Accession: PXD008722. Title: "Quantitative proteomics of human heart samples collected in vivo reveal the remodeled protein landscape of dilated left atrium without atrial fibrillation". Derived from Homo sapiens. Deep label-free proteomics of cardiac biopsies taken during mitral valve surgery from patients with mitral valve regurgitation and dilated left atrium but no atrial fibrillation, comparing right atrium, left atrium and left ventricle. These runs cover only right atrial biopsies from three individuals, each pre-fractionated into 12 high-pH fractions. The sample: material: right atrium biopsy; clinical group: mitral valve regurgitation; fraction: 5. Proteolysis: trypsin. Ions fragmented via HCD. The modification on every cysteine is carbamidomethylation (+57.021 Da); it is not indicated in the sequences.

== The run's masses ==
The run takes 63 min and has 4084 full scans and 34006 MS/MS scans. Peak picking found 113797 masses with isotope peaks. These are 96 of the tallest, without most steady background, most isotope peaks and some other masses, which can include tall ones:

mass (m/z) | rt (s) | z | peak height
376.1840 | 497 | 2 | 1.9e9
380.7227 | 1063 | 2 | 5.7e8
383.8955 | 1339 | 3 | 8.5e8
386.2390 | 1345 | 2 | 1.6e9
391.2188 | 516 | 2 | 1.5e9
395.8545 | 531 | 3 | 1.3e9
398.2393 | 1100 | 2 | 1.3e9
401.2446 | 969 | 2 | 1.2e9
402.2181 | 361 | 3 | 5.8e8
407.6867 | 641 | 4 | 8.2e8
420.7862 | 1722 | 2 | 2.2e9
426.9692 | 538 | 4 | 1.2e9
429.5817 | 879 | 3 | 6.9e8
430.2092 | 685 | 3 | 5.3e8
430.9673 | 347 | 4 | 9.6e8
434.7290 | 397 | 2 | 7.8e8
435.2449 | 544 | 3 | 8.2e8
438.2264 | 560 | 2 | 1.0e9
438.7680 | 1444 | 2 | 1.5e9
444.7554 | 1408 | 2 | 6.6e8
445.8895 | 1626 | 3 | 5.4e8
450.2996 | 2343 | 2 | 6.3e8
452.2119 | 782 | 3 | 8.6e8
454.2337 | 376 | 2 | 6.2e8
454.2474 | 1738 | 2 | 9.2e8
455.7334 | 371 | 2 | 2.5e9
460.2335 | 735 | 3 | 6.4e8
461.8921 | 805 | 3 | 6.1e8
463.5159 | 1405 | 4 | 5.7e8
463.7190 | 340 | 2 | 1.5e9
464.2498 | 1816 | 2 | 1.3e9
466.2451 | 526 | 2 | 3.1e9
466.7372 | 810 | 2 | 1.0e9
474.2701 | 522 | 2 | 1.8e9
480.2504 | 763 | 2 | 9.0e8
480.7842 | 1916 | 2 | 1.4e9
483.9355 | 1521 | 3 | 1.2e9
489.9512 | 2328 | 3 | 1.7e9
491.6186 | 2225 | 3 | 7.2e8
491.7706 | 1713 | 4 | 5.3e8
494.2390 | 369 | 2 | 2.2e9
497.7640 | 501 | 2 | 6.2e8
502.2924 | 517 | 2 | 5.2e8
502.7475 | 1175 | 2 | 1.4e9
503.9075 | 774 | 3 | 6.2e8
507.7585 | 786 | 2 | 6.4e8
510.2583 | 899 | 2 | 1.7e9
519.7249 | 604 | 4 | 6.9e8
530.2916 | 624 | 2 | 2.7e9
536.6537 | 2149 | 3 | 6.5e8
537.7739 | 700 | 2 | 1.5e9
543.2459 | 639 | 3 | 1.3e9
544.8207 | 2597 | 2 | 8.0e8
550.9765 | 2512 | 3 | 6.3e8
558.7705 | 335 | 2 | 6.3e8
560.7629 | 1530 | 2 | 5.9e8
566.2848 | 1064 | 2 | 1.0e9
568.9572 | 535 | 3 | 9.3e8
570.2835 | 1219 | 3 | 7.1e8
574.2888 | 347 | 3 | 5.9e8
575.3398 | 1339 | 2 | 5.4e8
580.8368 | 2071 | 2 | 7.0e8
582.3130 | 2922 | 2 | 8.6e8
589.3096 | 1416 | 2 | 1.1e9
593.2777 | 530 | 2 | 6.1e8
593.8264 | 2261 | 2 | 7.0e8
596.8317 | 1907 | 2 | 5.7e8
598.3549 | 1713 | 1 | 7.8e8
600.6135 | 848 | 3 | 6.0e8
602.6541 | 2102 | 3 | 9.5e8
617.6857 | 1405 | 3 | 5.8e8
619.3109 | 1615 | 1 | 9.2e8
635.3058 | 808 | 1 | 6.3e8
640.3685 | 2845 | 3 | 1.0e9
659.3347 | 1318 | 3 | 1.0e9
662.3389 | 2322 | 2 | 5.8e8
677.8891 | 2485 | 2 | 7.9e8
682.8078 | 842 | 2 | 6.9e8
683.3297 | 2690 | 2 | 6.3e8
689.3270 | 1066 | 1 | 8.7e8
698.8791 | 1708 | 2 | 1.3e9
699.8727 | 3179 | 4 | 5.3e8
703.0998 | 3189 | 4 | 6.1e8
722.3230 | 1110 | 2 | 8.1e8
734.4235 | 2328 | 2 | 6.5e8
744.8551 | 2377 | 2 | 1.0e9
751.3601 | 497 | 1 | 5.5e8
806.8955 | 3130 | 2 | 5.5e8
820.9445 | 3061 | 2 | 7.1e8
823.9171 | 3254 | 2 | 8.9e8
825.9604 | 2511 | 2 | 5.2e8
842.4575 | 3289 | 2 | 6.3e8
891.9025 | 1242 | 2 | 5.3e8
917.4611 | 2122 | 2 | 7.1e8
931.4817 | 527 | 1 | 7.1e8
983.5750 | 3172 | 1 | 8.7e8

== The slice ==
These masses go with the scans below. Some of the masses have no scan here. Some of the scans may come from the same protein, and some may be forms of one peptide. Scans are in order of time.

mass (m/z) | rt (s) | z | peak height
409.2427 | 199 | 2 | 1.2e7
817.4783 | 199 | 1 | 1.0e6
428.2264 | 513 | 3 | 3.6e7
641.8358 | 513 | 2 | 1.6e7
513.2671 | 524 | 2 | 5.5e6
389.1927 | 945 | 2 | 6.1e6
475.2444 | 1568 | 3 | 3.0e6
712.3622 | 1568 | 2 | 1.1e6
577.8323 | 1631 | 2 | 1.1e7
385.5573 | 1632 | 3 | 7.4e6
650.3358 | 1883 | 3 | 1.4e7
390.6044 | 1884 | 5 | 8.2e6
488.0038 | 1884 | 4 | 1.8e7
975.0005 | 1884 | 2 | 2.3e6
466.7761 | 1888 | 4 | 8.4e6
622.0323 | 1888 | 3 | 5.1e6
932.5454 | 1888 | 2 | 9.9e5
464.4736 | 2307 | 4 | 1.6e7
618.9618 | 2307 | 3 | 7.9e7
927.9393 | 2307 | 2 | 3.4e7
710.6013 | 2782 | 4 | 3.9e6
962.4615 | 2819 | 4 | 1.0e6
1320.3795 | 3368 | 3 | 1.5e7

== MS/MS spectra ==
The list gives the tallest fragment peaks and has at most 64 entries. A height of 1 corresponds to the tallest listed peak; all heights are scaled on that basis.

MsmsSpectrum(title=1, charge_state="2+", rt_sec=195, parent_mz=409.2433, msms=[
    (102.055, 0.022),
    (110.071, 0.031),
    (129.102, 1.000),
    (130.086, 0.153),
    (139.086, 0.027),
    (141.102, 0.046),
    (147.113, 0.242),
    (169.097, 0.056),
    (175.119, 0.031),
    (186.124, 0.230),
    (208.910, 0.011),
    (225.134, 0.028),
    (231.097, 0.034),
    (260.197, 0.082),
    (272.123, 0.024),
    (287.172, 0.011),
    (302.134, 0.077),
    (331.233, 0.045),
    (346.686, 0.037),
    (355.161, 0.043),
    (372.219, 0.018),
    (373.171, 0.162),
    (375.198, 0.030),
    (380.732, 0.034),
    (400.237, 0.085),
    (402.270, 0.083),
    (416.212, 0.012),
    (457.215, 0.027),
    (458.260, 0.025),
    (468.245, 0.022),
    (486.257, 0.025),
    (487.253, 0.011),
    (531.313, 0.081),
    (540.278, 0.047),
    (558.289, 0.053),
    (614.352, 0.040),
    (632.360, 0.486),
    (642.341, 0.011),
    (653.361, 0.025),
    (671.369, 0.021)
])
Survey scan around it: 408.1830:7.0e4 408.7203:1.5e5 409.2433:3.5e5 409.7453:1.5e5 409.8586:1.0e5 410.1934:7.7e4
Fragment assignments: 102.055 is immonium E, 129.102 is y1-18, 130.086 is y1-17, 147.113 is y1, 169.097 is b2-17, 186.124 is b2, 231.097 is TE internal, 260.197 is y2, 272.123 is EAA internal, 287.172 is b3, 302.134 is TEA internal, 331.233 is y3, 372.219 is y7-17^2, 373.171 is TEAA internal, 380.732 is y7^2, 400.237 is parent-18^2, 402.270 is y4, 416.212 is b4, 487.253 is b5, 531.313 is y5, 540.278 is b6-18, 558.289 is b6, 614.352 is y6-18, 632.360 is y6, 653.361 is b7-18, 671.369 is b7
Proposed sequence: GKTEAAIK, probability 99%

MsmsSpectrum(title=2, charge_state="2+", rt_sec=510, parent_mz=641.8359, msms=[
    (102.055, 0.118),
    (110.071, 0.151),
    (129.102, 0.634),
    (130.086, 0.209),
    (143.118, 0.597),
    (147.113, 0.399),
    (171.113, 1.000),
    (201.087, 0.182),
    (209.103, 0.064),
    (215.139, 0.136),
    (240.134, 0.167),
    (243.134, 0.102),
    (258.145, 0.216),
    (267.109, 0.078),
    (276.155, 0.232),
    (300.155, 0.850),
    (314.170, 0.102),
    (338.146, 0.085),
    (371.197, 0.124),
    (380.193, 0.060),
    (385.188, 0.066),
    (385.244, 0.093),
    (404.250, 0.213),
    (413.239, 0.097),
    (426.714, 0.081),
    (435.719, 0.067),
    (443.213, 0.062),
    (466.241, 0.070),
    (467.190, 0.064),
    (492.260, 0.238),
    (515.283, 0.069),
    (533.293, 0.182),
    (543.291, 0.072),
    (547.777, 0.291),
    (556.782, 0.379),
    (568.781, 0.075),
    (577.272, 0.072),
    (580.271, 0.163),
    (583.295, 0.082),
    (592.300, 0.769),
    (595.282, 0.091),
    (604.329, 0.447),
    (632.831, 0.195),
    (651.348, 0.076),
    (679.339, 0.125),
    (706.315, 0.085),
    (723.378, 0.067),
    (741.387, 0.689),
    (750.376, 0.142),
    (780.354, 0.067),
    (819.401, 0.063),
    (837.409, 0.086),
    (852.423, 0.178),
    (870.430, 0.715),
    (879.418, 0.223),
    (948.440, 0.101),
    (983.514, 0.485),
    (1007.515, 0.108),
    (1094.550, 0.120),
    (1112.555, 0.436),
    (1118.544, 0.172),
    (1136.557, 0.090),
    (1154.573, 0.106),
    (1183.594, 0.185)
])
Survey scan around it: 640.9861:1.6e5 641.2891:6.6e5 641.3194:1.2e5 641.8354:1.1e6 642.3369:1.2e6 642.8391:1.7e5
Fragment assignments: 102.055 is immonium E, 110.071 is immonium H, 129.102 is y1-18, 130.086 is y1-17, 143.118 is a2, 147.113 is y1, 171.113 is b2, 201.087 is AE internal, 209.103 is HA internal, 215.139 is EI-28 internal, 243.134 is EI internal, 258.145 is y2-18, 267.109 is EH internal, 276.155 is y2, 300.155 is b3, 314.170 is AEI internal, 338.146 is EHA internal, 371.197 is y6^2, 380.193 is IEH internal, 385.244 is a4, 404.250 is y3, 413.239 is b4, 426.714 is y7-18^2, 435.719 is y7^2, 443.213 is AEIE internal, 466.241 is HAEK internal, 467.190 is EHAE internal, 492.260 is y8^2, 515.283 is y4-18, 533.293 is y4, 547.777 is y9-18^2, 556.782 is y9^2, 568.781 is b10^2, 583.295 is y10-18^2, 592.300 is y10^2, 604.329 is y5, 632.831 is parent-18^2, 651.348 is a6, 679.339 is b6, 723.378 is y6-18, 741.387 is y6, 750.376 is b7, 852.423 is y7-18, 870.430 is y7, 879.418 is b8, 983.514 is y8, 1007.515 is b9, 1094.550 is y9-18, 1112.555 is y9, 1118.544 is b10-18, 1136.557 is b10, 1183.594 is y10
Proposed sequence: VAEIEHAEKEK, probability 99%

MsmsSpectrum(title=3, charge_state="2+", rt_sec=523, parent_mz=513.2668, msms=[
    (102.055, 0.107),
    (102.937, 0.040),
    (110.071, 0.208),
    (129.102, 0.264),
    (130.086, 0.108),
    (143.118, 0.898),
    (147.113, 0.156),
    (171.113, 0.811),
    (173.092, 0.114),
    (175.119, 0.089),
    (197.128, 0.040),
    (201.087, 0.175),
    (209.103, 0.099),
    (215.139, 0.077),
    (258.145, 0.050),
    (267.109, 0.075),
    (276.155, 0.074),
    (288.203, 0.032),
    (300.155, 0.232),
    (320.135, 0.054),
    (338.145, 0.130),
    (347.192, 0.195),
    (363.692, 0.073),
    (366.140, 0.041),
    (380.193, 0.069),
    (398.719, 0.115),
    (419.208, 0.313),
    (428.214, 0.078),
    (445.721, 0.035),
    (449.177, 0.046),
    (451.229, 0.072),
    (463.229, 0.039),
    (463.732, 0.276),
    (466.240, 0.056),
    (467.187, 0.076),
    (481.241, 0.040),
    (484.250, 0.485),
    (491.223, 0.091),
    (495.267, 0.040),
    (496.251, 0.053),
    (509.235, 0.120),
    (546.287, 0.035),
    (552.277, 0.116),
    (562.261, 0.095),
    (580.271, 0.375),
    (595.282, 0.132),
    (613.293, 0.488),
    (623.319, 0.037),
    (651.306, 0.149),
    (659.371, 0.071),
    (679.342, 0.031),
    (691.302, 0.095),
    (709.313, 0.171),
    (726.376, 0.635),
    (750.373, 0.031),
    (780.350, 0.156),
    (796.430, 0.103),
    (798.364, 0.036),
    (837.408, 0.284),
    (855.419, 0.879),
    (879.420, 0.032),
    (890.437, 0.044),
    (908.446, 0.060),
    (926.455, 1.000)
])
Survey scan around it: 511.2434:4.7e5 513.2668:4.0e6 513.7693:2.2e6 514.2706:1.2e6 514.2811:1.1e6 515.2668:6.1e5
Compared with scan 2, the neutral mass is about 257.14 Da lighter. The peaks in common include scan 2's b2, b3, b6, b7, b8, y1 and y2. Moved by the same mass, divided by the ion's charge: that scan's y5 to 347.192 (y3 here), y6 to 484.250 (y4 here), y7 to 613.293 (y5 here), y8 to 726.376 (y6 here), y8^2 to 363.692 (y6^2 here).
Fragment assignments: 102.055 is immonium E, 110.071 is immonium H, 129.102 is y1-18, 130.086 is y1-17, 143.118 is a2, 147.113 is y1, 171.113 is b2, 173.092 is AE-28 internal, 201.087 is AE internal, 209.103 is HA internal, 258.145 is y2-18, 267.109 is EH internal, 276.155 is y2, 300.155 is b3, 320.135 is EHA-18 internal, 338.145 is EHA internal, 347.192 is y3, 363.692 is y6^2, 380.193 is IEH internal, 419.208 is y7-18^2, 428.214 is y7^2, 451.229 is IEHA internal, 463.732 is y8^2, 466.240 is y4-18, 467.187 is EHAE internal, 484.250 is y4, 509.235 is EIEH internal, 595.282 is y5-18, 613.293 is y5, 679.342 is b6, 726.376 is y6, 750.373 is b7, 837.408 is y7-18, 855.419 is y7, 879.420 is b8, 908.446 is y8-18, 926.455 is y8
Proposed sequence: VAEIEHAEK, probability 99%

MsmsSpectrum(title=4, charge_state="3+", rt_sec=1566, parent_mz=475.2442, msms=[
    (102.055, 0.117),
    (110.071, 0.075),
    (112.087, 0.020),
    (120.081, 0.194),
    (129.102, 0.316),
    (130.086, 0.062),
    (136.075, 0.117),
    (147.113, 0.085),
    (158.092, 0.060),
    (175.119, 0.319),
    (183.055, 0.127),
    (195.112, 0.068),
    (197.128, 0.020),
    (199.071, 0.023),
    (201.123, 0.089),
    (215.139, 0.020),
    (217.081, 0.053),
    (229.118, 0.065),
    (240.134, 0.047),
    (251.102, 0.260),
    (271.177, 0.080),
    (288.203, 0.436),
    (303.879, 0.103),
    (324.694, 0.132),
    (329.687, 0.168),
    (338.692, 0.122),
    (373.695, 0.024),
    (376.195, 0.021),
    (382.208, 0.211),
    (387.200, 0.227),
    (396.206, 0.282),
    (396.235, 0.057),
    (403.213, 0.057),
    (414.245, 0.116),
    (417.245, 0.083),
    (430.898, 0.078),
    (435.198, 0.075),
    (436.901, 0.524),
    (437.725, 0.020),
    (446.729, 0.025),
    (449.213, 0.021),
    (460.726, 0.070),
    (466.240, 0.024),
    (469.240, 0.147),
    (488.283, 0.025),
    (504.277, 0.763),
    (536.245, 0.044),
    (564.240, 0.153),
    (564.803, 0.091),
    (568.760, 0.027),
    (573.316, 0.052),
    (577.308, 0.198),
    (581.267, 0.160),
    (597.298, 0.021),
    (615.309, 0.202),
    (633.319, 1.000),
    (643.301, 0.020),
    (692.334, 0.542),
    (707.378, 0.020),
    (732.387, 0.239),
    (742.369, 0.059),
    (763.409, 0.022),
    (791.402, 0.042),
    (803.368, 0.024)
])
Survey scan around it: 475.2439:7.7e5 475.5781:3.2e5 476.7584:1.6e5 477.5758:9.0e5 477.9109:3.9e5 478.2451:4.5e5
Fragment assignments: 102.055 is immonium E, 112.087 is immonium R-17, 136.075 is immonium Y, 158.092 is y1-17, 175.119 is y1, 199.071 is ES-18 internal, 201.123 is VE-28 internal, 217.081 is ES internal, 229.118 is VE internal, 251.102 is a2, 271.177 is y2-17, 288.203 is y2, 387.200 is b6-18^2, 396.206 is b6^2, 396.235 is REK-18 internal, 414.245 is REK internal, 417.245 is y3, 435.198 is b3, 436.901 is y10^3, 449.213 is YRE internal, 460.726 is b7^2, 469.240 is parent-18^3, 504.277 is y4, 536.245 is a4, 564.240 is b4, 564.803 is y9-17^2, 568.760 is b9^2, 573.316 is y9^2, 577.308 is YREK internal, 615.309 is y5-18, 633.319 is y5, 692.334 is b5, 732.387 is y6, 763.409 is a6, 791.402 is b6
Proposed sequence: DYREKVESELR, probability 99%

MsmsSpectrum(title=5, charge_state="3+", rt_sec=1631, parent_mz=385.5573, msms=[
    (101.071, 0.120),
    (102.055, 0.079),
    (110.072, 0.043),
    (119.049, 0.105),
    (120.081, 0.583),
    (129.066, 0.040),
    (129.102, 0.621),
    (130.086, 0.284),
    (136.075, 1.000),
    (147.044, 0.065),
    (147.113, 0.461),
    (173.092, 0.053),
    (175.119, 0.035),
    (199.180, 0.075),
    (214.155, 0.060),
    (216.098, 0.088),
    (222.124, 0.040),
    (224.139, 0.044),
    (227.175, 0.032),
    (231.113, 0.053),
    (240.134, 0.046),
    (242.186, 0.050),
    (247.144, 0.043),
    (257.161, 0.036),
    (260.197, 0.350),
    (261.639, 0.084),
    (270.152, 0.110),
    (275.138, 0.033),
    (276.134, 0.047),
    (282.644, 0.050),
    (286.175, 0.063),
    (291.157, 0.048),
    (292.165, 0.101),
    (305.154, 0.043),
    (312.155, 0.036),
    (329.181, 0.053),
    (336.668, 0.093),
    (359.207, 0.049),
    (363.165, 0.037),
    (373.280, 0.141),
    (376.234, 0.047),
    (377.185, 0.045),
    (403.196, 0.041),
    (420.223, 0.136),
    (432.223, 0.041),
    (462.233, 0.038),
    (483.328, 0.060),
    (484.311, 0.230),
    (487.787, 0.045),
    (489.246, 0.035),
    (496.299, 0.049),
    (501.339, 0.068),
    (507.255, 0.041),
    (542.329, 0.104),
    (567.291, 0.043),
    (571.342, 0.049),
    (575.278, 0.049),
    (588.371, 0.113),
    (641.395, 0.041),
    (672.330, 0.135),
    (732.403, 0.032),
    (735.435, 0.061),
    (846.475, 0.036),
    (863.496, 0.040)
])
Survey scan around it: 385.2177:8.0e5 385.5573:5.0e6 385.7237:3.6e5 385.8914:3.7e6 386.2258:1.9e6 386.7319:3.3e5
Fragment assignments: 101.071 is immonium Q, 120.081 is immonium F, 129.102 is y1-18, 130.086 is y1-17, 136.075 is immonium Y, 147.113 is y1, 199.180 is IL-28 internal, 216.098 is SQ internal, 227.175 is IL internal, 242.186 is y2-18, 257.161 is KQ internal, 260.197 is y2, 275.138 is b2-17, 276.134 is QF internal, 286.175 is y5-17^2, 292.165 is b2, 329.181 is SQI internal, 363.165 is QFS internal, 373.280 is y3, 403.196 is b3-17, 420.223 is b3, 483.328 is y4-18, 484.311 is y4-17, 487.787 is y8-17^2, 496.299 is y8^2, 501.339 is y4, 567.291 is b4, 571.342 is y5-17, 588.371 is y5, 735.435 is y6, 846.475 is y7-17, 863.496 is y7
Proposed sequence: YKQFSQILK, probability 99%

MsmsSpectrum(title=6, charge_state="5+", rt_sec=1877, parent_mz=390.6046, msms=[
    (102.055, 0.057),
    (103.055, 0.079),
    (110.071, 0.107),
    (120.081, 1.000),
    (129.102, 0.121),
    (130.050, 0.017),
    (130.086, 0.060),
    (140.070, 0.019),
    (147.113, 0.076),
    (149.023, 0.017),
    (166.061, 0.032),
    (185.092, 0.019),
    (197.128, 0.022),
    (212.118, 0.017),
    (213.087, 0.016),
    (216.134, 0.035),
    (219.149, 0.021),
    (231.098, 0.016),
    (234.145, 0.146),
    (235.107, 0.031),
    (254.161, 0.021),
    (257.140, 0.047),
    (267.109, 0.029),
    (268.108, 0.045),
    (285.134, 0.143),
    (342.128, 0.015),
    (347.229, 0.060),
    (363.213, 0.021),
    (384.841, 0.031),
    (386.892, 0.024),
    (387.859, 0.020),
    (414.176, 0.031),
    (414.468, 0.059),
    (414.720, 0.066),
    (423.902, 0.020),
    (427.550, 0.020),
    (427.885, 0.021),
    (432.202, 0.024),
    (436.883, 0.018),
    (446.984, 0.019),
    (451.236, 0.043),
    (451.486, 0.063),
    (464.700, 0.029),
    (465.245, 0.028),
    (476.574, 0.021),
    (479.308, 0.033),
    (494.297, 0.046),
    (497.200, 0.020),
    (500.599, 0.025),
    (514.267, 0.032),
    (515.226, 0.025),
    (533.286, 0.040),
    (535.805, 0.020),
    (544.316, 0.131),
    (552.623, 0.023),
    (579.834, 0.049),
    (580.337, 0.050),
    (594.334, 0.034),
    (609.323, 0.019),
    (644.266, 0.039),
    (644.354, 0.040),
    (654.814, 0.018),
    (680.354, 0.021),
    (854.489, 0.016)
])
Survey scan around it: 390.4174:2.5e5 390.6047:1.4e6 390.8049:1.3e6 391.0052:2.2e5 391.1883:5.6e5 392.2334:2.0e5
Fragment assignments: 102.055 is immonium E, 110.071 is immonium H, 120.081 is immonium F, 129.102 is y1-18, 130.086 is y1-17, 147.113 is y1, 213.087 is ET-18 internal, 216.134 is y2-18, 231.098 is ET internal, 234.145 is y2, 254.161 is PR internal, 257.140 is FH-28 internal, 267.109 is HE internal, 285.134 is FH internal, 347.229 is y3, 363.213 is y9^3, 386.892 is y10^3, 414.176 is FHE internal, 432.202 is b3, 479.308 is PRPK internal, 494.297 is y4, 497.200 is HETE internal, 515.226 is FHET internal, 535.805 is y9-17^2, 544.316 is y9^2, 579.834 is y10^2, 580.337 is y10^2 isotope, 594.334 is PRPKD internal, 609.323 is y5, 644.354 is y11^2
Proposed sequence: FFHETEAPRPKDFLSK, probability 95%

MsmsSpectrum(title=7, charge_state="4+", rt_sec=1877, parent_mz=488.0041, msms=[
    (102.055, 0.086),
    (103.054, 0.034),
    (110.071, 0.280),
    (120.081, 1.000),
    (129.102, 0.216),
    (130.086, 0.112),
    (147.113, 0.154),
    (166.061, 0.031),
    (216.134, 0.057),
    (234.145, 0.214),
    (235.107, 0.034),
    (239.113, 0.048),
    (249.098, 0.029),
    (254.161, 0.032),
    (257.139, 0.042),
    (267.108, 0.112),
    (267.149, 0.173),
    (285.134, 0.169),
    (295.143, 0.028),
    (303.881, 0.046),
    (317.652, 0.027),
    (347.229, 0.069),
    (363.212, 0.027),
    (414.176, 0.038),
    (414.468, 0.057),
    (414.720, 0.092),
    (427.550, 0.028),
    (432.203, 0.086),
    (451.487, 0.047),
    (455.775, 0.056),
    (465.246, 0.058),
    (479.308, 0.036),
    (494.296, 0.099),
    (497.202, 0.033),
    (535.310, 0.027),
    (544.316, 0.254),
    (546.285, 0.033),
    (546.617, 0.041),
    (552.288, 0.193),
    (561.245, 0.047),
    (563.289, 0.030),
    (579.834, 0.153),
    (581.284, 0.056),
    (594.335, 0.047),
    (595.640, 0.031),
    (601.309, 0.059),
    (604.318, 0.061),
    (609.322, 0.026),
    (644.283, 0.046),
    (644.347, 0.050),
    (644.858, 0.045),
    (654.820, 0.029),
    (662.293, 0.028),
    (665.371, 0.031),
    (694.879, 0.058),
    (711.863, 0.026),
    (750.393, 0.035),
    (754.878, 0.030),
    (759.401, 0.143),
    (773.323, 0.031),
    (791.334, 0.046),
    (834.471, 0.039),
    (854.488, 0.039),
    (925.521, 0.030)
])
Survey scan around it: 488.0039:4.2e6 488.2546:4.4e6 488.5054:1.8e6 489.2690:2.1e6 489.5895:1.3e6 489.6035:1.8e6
Same neutral mass as scan 6, at another charge and at about the same time. Recurring here: scan 6's y1, y2, y3, y4, y5, y9^2, y9^3 and y10^2.
Fragment assignments: 102.055 is immonium E, 110.071 is immonium H, 120.081 is immonium F, 129.102 is y1-18, 130.086 is y1-17, 147.113 is y1, 216.134 is y2-18, 234.145 is y2, 239.113 is HE-28 internal, 249.098 is HE-18 internal, 254.161 is PR internal, 257.139 is FH-28 internal, 267.108 is HE internal, 267.149 is a2, 285.134 is FH internal, 295.143 is b2, 347.229 is y3, 363.212 is y9^3, 414.176 is FHE internal, 414.468 is y14^4, 414.720 is y14^4 isotope, 432.203 is b3, 479.308 is PRPK internal, 494.296 is y4, 497.202 is HETE internal, 535.310 is y9-18^2, 544.316 is y9^2, 552.288 is y14^3, 561.245 is b4, 579.834 is y10^2, 594.335 is PRPKD internal, 601.309 is y15^3, 609.322 is y5, 644.283 is b5-18, 662.293 is b5, 694.879 is y12^2, 750.393 is y13-18^2, 759.401 is y13^2, 773.323 is b6-18, 791.334 is b6, 834.471 is y7
Proposed sequence: FFHETEAPRPKDFLSK, probability 99%

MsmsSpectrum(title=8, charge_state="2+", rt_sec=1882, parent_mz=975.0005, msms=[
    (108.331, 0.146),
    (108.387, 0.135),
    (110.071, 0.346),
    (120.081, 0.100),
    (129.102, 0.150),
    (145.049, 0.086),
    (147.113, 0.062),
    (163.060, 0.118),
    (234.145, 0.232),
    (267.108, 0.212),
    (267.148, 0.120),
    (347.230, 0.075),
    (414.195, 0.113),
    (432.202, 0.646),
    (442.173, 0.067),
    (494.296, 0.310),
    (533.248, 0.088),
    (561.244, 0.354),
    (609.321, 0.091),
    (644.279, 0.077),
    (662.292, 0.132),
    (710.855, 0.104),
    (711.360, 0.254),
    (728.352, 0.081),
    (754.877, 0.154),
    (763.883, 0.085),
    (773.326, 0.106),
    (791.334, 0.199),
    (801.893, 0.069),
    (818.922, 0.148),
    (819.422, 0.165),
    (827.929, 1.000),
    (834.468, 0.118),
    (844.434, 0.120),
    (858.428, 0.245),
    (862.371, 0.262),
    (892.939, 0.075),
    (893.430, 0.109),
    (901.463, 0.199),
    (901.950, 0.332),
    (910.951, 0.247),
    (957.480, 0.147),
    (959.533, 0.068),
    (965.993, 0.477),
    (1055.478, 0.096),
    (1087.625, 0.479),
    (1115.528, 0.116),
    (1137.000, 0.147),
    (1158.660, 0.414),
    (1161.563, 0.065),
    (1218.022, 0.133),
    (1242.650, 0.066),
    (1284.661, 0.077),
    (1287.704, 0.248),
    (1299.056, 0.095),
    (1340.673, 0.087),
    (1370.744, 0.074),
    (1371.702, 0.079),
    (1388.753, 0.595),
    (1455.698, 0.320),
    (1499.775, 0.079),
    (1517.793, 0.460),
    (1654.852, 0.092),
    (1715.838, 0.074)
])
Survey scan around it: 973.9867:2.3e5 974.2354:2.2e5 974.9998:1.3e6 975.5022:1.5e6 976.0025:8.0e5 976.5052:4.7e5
The same neutral mass as scan 6, in a different charge state and at about the same time. Recurring here: that scan's b3, y1, y2, y3, y4 and y5.
Fragment assignments: 110.071 is immonium H, 120.081 is immonium F, 129.102 is y1-18, 147.113 is y1, 234.145 is y2, 267.108 is HE internal, 267.148 is a2, 347.230 is y3, 414.195 is b3-18, 432.202 is b3, 494.296 is y4, 533.248 is a4, 561.244 is b4, 609.321 is y5, 644.279 is b5-18, 662.292 is b5, 728.352 is b12^2, 773.326 is b6-18, 791.334 is b6, 801.893 is b13^2, 818.922 is y14-18^2, 819.422 is y14-17^2, 827.929 is y14^2, 834.468 is y7, 858.428 is b14^2, 862.371 is b7, 892.939 is b15-18^2, 893.430 is b15-17^2, 901.463 is y15^2, 901.950 is b15^2, 965.993 is parent-18^2, 1087.625 is y9, 1115.528 is b9, 1158.660 is y10, 1287.704 is y11, 1340.673 is b11, 1370.744 is y12-18, 1388.753 is y12, 1455.698 is b12, 1499.775 is y13-18, 1517.793 is y13, 1654.852 is y14, 1715.838 is b14
Proposed sequence: FFHETEAPRPKDFLSK, probability 99%

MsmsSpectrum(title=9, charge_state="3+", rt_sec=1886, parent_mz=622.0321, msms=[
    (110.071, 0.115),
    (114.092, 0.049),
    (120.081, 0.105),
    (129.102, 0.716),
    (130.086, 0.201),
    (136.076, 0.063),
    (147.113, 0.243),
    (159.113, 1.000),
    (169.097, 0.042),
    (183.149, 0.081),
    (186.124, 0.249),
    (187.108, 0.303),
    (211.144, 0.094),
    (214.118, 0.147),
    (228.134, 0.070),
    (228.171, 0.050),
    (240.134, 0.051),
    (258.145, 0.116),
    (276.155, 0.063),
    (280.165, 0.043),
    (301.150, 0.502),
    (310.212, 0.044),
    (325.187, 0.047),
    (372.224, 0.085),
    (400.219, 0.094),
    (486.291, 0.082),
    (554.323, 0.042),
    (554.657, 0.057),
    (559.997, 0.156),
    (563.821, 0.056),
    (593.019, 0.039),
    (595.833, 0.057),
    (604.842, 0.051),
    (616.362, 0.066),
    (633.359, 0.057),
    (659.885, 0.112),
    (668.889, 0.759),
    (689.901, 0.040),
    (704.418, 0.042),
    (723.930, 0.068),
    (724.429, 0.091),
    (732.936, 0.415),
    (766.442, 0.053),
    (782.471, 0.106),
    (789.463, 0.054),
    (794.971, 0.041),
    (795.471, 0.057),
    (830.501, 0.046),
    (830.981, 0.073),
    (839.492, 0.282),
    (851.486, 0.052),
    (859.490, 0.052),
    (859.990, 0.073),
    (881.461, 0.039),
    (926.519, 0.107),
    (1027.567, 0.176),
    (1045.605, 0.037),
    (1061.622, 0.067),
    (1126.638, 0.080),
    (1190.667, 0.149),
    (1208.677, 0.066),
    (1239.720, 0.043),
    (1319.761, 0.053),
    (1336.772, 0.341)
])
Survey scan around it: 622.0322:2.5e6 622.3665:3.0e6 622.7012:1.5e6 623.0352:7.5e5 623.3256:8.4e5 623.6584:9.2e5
Fragment assignments: 110.071 is immonium H, 120.081 is immonium F, 129.102 is y1-18, 130.086 is y1-17, 147.113 is y1, 159.113 is a2, 169.097 is b2-18, 183.149 is PL-28 internal, 186.124 is VN-28 internal, 187.108 is b2, 211.144 is PL internal, 214.118 is VN internal, 228.171 is VK internal, 258.145 is y2-18, 276.155 is y2, 301.150 is b3, 310.212 is PLV internal, 372.224 is a4, 400.219 is b4, 486.291 is y4, 559.997 is y14^3, 563.821 is y9^2, 593.019 is y15^3, 616.362 is b11^2, 633.359 is y5, 659.885 is y11-18^2, 668.889 is y11^2, 689.901 is b12^2, 704.418 is PLVTHR internal, 723.930 is y12-18^2, 724.429 is y12-17^2, 732.936 is y12^2, 782.471 is y13^2, 789.463 is y6, 794.971 is b14^2, 795.471 is b14^2 isotope, 830.981 is y14-17^2, 839.492 is y14^2, 859.490 is b15^2, 859.990 is b15^2 isotope, 926.519 is y7, 1027.567 is y8, 1126.638 is y9, 1239.720 is y10, 1336.772 is y11
Proposed sequence: SVNVKPLVTHRFPLEK, probability 99%

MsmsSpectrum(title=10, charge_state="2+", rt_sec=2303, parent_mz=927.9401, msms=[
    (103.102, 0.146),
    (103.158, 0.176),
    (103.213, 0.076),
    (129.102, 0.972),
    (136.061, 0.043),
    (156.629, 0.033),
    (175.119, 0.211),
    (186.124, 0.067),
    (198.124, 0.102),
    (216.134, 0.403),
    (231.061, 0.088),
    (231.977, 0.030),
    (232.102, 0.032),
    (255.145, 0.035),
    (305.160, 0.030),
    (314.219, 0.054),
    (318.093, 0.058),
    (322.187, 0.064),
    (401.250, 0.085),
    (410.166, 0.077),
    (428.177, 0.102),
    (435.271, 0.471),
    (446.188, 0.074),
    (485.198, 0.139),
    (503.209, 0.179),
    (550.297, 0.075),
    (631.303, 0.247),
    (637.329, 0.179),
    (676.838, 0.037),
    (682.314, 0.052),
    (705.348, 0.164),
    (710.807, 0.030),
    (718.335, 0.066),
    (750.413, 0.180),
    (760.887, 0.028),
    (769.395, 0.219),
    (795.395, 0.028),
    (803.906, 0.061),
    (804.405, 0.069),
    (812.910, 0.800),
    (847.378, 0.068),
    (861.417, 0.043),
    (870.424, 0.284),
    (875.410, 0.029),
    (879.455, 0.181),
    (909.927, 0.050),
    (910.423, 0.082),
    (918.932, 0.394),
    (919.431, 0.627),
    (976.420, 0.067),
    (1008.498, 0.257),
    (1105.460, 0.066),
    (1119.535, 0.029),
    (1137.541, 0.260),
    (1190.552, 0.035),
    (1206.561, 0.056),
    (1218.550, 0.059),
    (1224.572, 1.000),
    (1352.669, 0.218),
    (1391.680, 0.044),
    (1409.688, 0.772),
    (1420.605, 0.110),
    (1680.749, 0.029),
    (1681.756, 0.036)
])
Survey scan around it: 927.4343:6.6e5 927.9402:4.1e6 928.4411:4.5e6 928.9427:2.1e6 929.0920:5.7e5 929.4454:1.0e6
Fragment assignments: 175.119 is y1, 186.124 is KG internal, 198.124 is SK-18 internal, 216.134 is SK internal, 231.061 is b2, 305.160 is y2-17, 314.219 is KGK internal, 318.093 is b3, 322.187 is y2, 401.250 is SKGK internal, 428.177 is b4-18, 435.271 is y3, 446.188 is b4, 485.198 is b5-18, 503.209 is b5, 550.297 is y4, 631.303 is b6, 637.329 is y5, 676.838 is y11^2, 705.348 is y12^2, 710.807 is b13^2, 718.335 is b7, 750.413 is y6, 760.887 is y13-17^2, 769.395 is y13^2, 803.906 is y14-18^2, 804.405 is y14-17^2, 812.910 is y14^2, 847.378 is b8, 861.417 is y15-18^2, 870.424 is y15^2, 879.455 is y7, 918.932 is parent-18^2, 919.431 is parent-17^2, 976.420 is b9, 1008.498 is y8, 1105.460 is b10, 1119.535 is y9-18, 1137.541 is y9, 1190.552 is a11, 1206.561 is y10-18, 1218.550 is b11, 1224.572 is y10, 1352.669 is y11, 1391.680 is y12-18, 1409.688 is y12, 1420.605 is b13, 1680.749 is b15, 1681.756 is b15 isotope
Proposed sequence: DDSKGKSEEELSDLFR, probability 99%

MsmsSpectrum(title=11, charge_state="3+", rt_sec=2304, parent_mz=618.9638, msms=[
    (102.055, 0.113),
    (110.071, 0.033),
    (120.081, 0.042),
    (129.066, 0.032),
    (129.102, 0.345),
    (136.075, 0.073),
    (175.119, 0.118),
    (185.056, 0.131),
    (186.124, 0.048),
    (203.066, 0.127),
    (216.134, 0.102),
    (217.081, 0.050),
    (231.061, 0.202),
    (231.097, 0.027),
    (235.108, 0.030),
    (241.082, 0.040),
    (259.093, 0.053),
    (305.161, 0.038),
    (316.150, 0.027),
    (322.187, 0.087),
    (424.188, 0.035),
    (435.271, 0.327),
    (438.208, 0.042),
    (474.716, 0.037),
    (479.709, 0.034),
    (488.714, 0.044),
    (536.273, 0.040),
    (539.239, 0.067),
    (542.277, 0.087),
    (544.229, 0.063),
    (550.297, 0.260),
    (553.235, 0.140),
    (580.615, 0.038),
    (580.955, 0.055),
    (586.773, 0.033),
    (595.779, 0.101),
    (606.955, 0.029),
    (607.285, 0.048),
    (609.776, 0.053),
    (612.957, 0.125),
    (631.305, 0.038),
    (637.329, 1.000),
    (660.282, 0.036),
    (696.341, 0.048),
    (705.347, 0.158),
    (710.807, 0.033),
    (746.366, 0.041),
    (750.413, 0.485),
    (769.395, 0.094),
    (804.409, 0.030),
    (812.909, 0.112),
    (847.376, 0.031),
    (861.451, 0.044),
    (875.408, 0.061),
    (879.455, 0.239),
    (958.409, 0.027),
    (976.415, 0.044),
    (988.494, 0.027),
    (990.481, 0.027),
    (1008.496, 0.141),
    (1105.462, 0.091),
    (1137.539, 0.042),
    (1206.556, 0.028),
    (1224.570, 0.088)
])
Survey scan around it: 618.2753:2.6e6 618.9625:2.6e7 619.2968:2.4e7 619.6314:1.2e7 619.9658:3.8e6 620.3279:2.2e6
Same neutral mass as scan 10, at another charge and at about the same time. Shared peaks include that scan's y6, y7, y8, y9, y10, y12^2, y13^2 and y14^2.
Fragment assignments: 102.055 is immonium E, 120.081 is immonium F, 175.119 is y1, 186.124 is KG internal, 203.066 is a2, 216.134 is SK internal, 217.081 is SE internal, 231.061 is b2, 231.097 is EE-28 internal, 241.082 is EE-18 internal, 259.093 is EE internal, 305.161 is y2-17, 316.150 is LSD internal, 322.187 is y2, 424.188 is b8^2, 435.271 is y3, 479.709 is b9-18^2, 488.714 is b9^2, 542.277 is y14^3, 544.229 is b10-18^2, 550.297 is y4, 553.235 is b10^2, 580.615 is y15^3, 580.955 is y15^3 isotope, 609.776 is b11^2, 612.957 is parent-18^3, 631.305 is b6, 637.329 is y5, 696.341 is y12-18^2, 705.347 is y12^2, 710.807 is b13^2, 750.413 is y6, 769.395 is y13^2, 812.909 is y14^2, 847.376 is b8, 861.451 is y7-18, 879.455 is y7, 958.409 is b9-18, 976.415 is b9, 990.481 is y8-18, 1008.496 is y8, 1105.462 is b10, 1137.539 is y9, 1206.556 is y10-18, 1224.570 is y10
Proposed sequence: DDSKGKSEEELSDLFR, probability 99%

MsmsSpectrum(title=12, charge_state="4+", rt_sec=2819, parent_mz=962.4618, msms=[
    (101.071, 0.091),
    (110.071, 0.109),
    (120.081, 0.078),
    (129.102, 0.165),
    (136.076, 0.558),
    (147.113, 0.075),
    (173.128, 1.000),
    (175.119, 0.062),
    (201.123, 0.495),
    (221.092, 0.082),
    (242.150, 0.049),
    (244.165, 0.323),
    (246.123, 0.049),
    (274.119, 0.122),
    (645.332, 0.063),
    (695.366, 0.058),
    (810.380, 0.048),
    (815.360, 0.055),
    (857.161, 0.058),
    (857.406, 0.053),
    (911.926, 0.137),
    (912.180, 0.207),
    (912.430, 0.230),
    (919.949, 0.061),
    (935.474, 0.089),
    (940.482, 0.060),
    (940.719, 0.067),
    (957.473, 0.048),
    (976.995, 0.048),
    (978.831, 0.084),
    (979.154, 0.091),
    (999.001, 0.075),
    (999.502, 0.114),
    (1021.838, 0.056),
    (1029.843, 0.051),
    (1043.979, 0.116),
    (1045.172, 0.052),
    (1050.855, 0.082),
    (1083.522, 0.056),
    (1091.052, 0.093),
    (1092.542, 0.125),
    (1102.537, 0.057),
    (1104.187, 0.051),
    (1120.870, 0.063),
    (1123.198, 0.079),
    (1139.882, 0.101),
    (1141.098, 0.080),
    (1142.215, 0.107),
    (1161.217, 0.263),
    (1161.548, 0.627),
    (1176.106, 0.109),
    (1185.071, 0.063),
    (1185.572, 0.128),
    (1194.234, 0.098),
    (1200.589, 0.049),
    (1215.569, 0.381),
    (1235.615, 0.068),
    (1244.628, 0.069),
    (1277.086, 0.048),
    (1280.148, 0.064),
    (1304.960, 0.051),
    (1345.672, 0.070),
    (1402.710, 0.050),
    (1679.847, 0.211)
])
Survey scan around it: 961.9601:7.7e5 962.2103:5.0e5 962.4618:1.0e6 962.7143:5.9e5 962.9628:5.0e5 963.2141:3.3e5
Fragment assignments: 101.071 is immonium Q, 110.071 is immonium H, 129.102 is y1-18, 136.076 is immonium Y, 147.113 is y1, 173.128 is a2, 201.123 is b2, 221.092 is YG internal, 242.150 is QL internal, 815.360 is y7, 911.926 is y34^4, 912.180 is y34^4 isotope, 912.430 is y34^4 2nd isotope, 919.949 is y17^2, 978.831 is y27^3, 1021.838 is y28^3, 1050.855 is y29^3, 1083.522 is b31^3, 1091.052 is y20^2, 1104.187 is y30^3, 1123.198 is y31^3, 1142.215 is y32^3, 1161.217 is y33^3, 1161.548 is y33^3 isotope, 1176.106 is y22^2, 1215.569 is y34^3, 1235.615 is y23-18^2, 1244.628 is y23^2, 1280.148 is y24^2, 1345.672 is y25^2
Proposed sequence: TVYGGGCSEMLMAHAVTQLANRTPGKEAVAM(ox)ESYAK with an M+2 precursor, probability 90%

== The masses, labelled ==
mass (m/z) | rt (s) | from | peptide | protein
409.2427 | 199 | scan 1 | GKTEAAIK | NIBAN1
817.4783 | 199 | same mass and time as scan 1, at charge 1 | GKTEAAIK | NIBAN1
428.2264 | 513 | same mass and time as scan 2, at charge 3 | VAEIEHAEKEK | CCT2
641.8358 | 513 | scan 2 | VAEIEHAEKEK | CCT2
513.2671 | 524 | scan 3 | VAEIEHAEK | CCT2
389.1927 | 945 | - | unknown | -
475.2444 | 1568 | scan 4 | DYREKVESELR | YWHAQ
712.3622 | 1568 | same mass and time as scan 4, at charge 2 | DYREKVESELR | YWHAQ
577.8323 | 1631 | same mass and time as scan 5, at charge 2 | YKQFSQILK | GBE1
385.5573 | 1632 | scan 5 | YKQFSQILK | GBE1
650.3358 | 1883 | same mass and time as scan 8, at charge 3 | FFHETEAPRPKDFLSK | NDUFA6
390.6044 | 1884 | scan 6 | FFHETEAPRPKDFLSK | NDUFA6
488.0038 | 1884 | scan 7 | FFHETEAPRPKDFLSK | NDUFA6
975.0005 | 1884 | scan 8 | FFHETEAPRPKDFLSK | NDUFA6
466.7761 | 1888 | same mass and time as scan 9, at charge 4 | SVNVKPLVTHRFPLEK | SORD
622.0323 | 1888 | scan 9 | SVNVKPLVTHRFPLEK | SORD
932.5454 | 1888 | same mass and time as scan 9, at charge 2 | SVNVKPLVTHRFPLEK | SORD
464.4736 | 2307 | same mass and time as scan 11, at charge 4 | DDSKGKSEEELSDLFR | TNNC1
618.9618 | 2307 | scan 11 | DDSKGKSEEELSDLFR | TNNC1
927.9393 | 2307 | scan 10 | DDSKGKSEEELSDLFR | TNNC1
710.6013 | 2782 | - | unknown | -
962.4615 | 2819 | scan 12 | TVYGGGCSEMLMAHAVTQLANRTPGKEAVAM(ox)ESYAK with an M+2 precursor | CCT2
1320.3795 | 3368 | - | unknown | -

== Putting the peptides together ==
- Scans 2, 3 and 12: 3 peptides of T-complex protein 1 subunit beta (CCT2, P78371). These scans cover residues 264-274 and 406-441 of its 535 residues.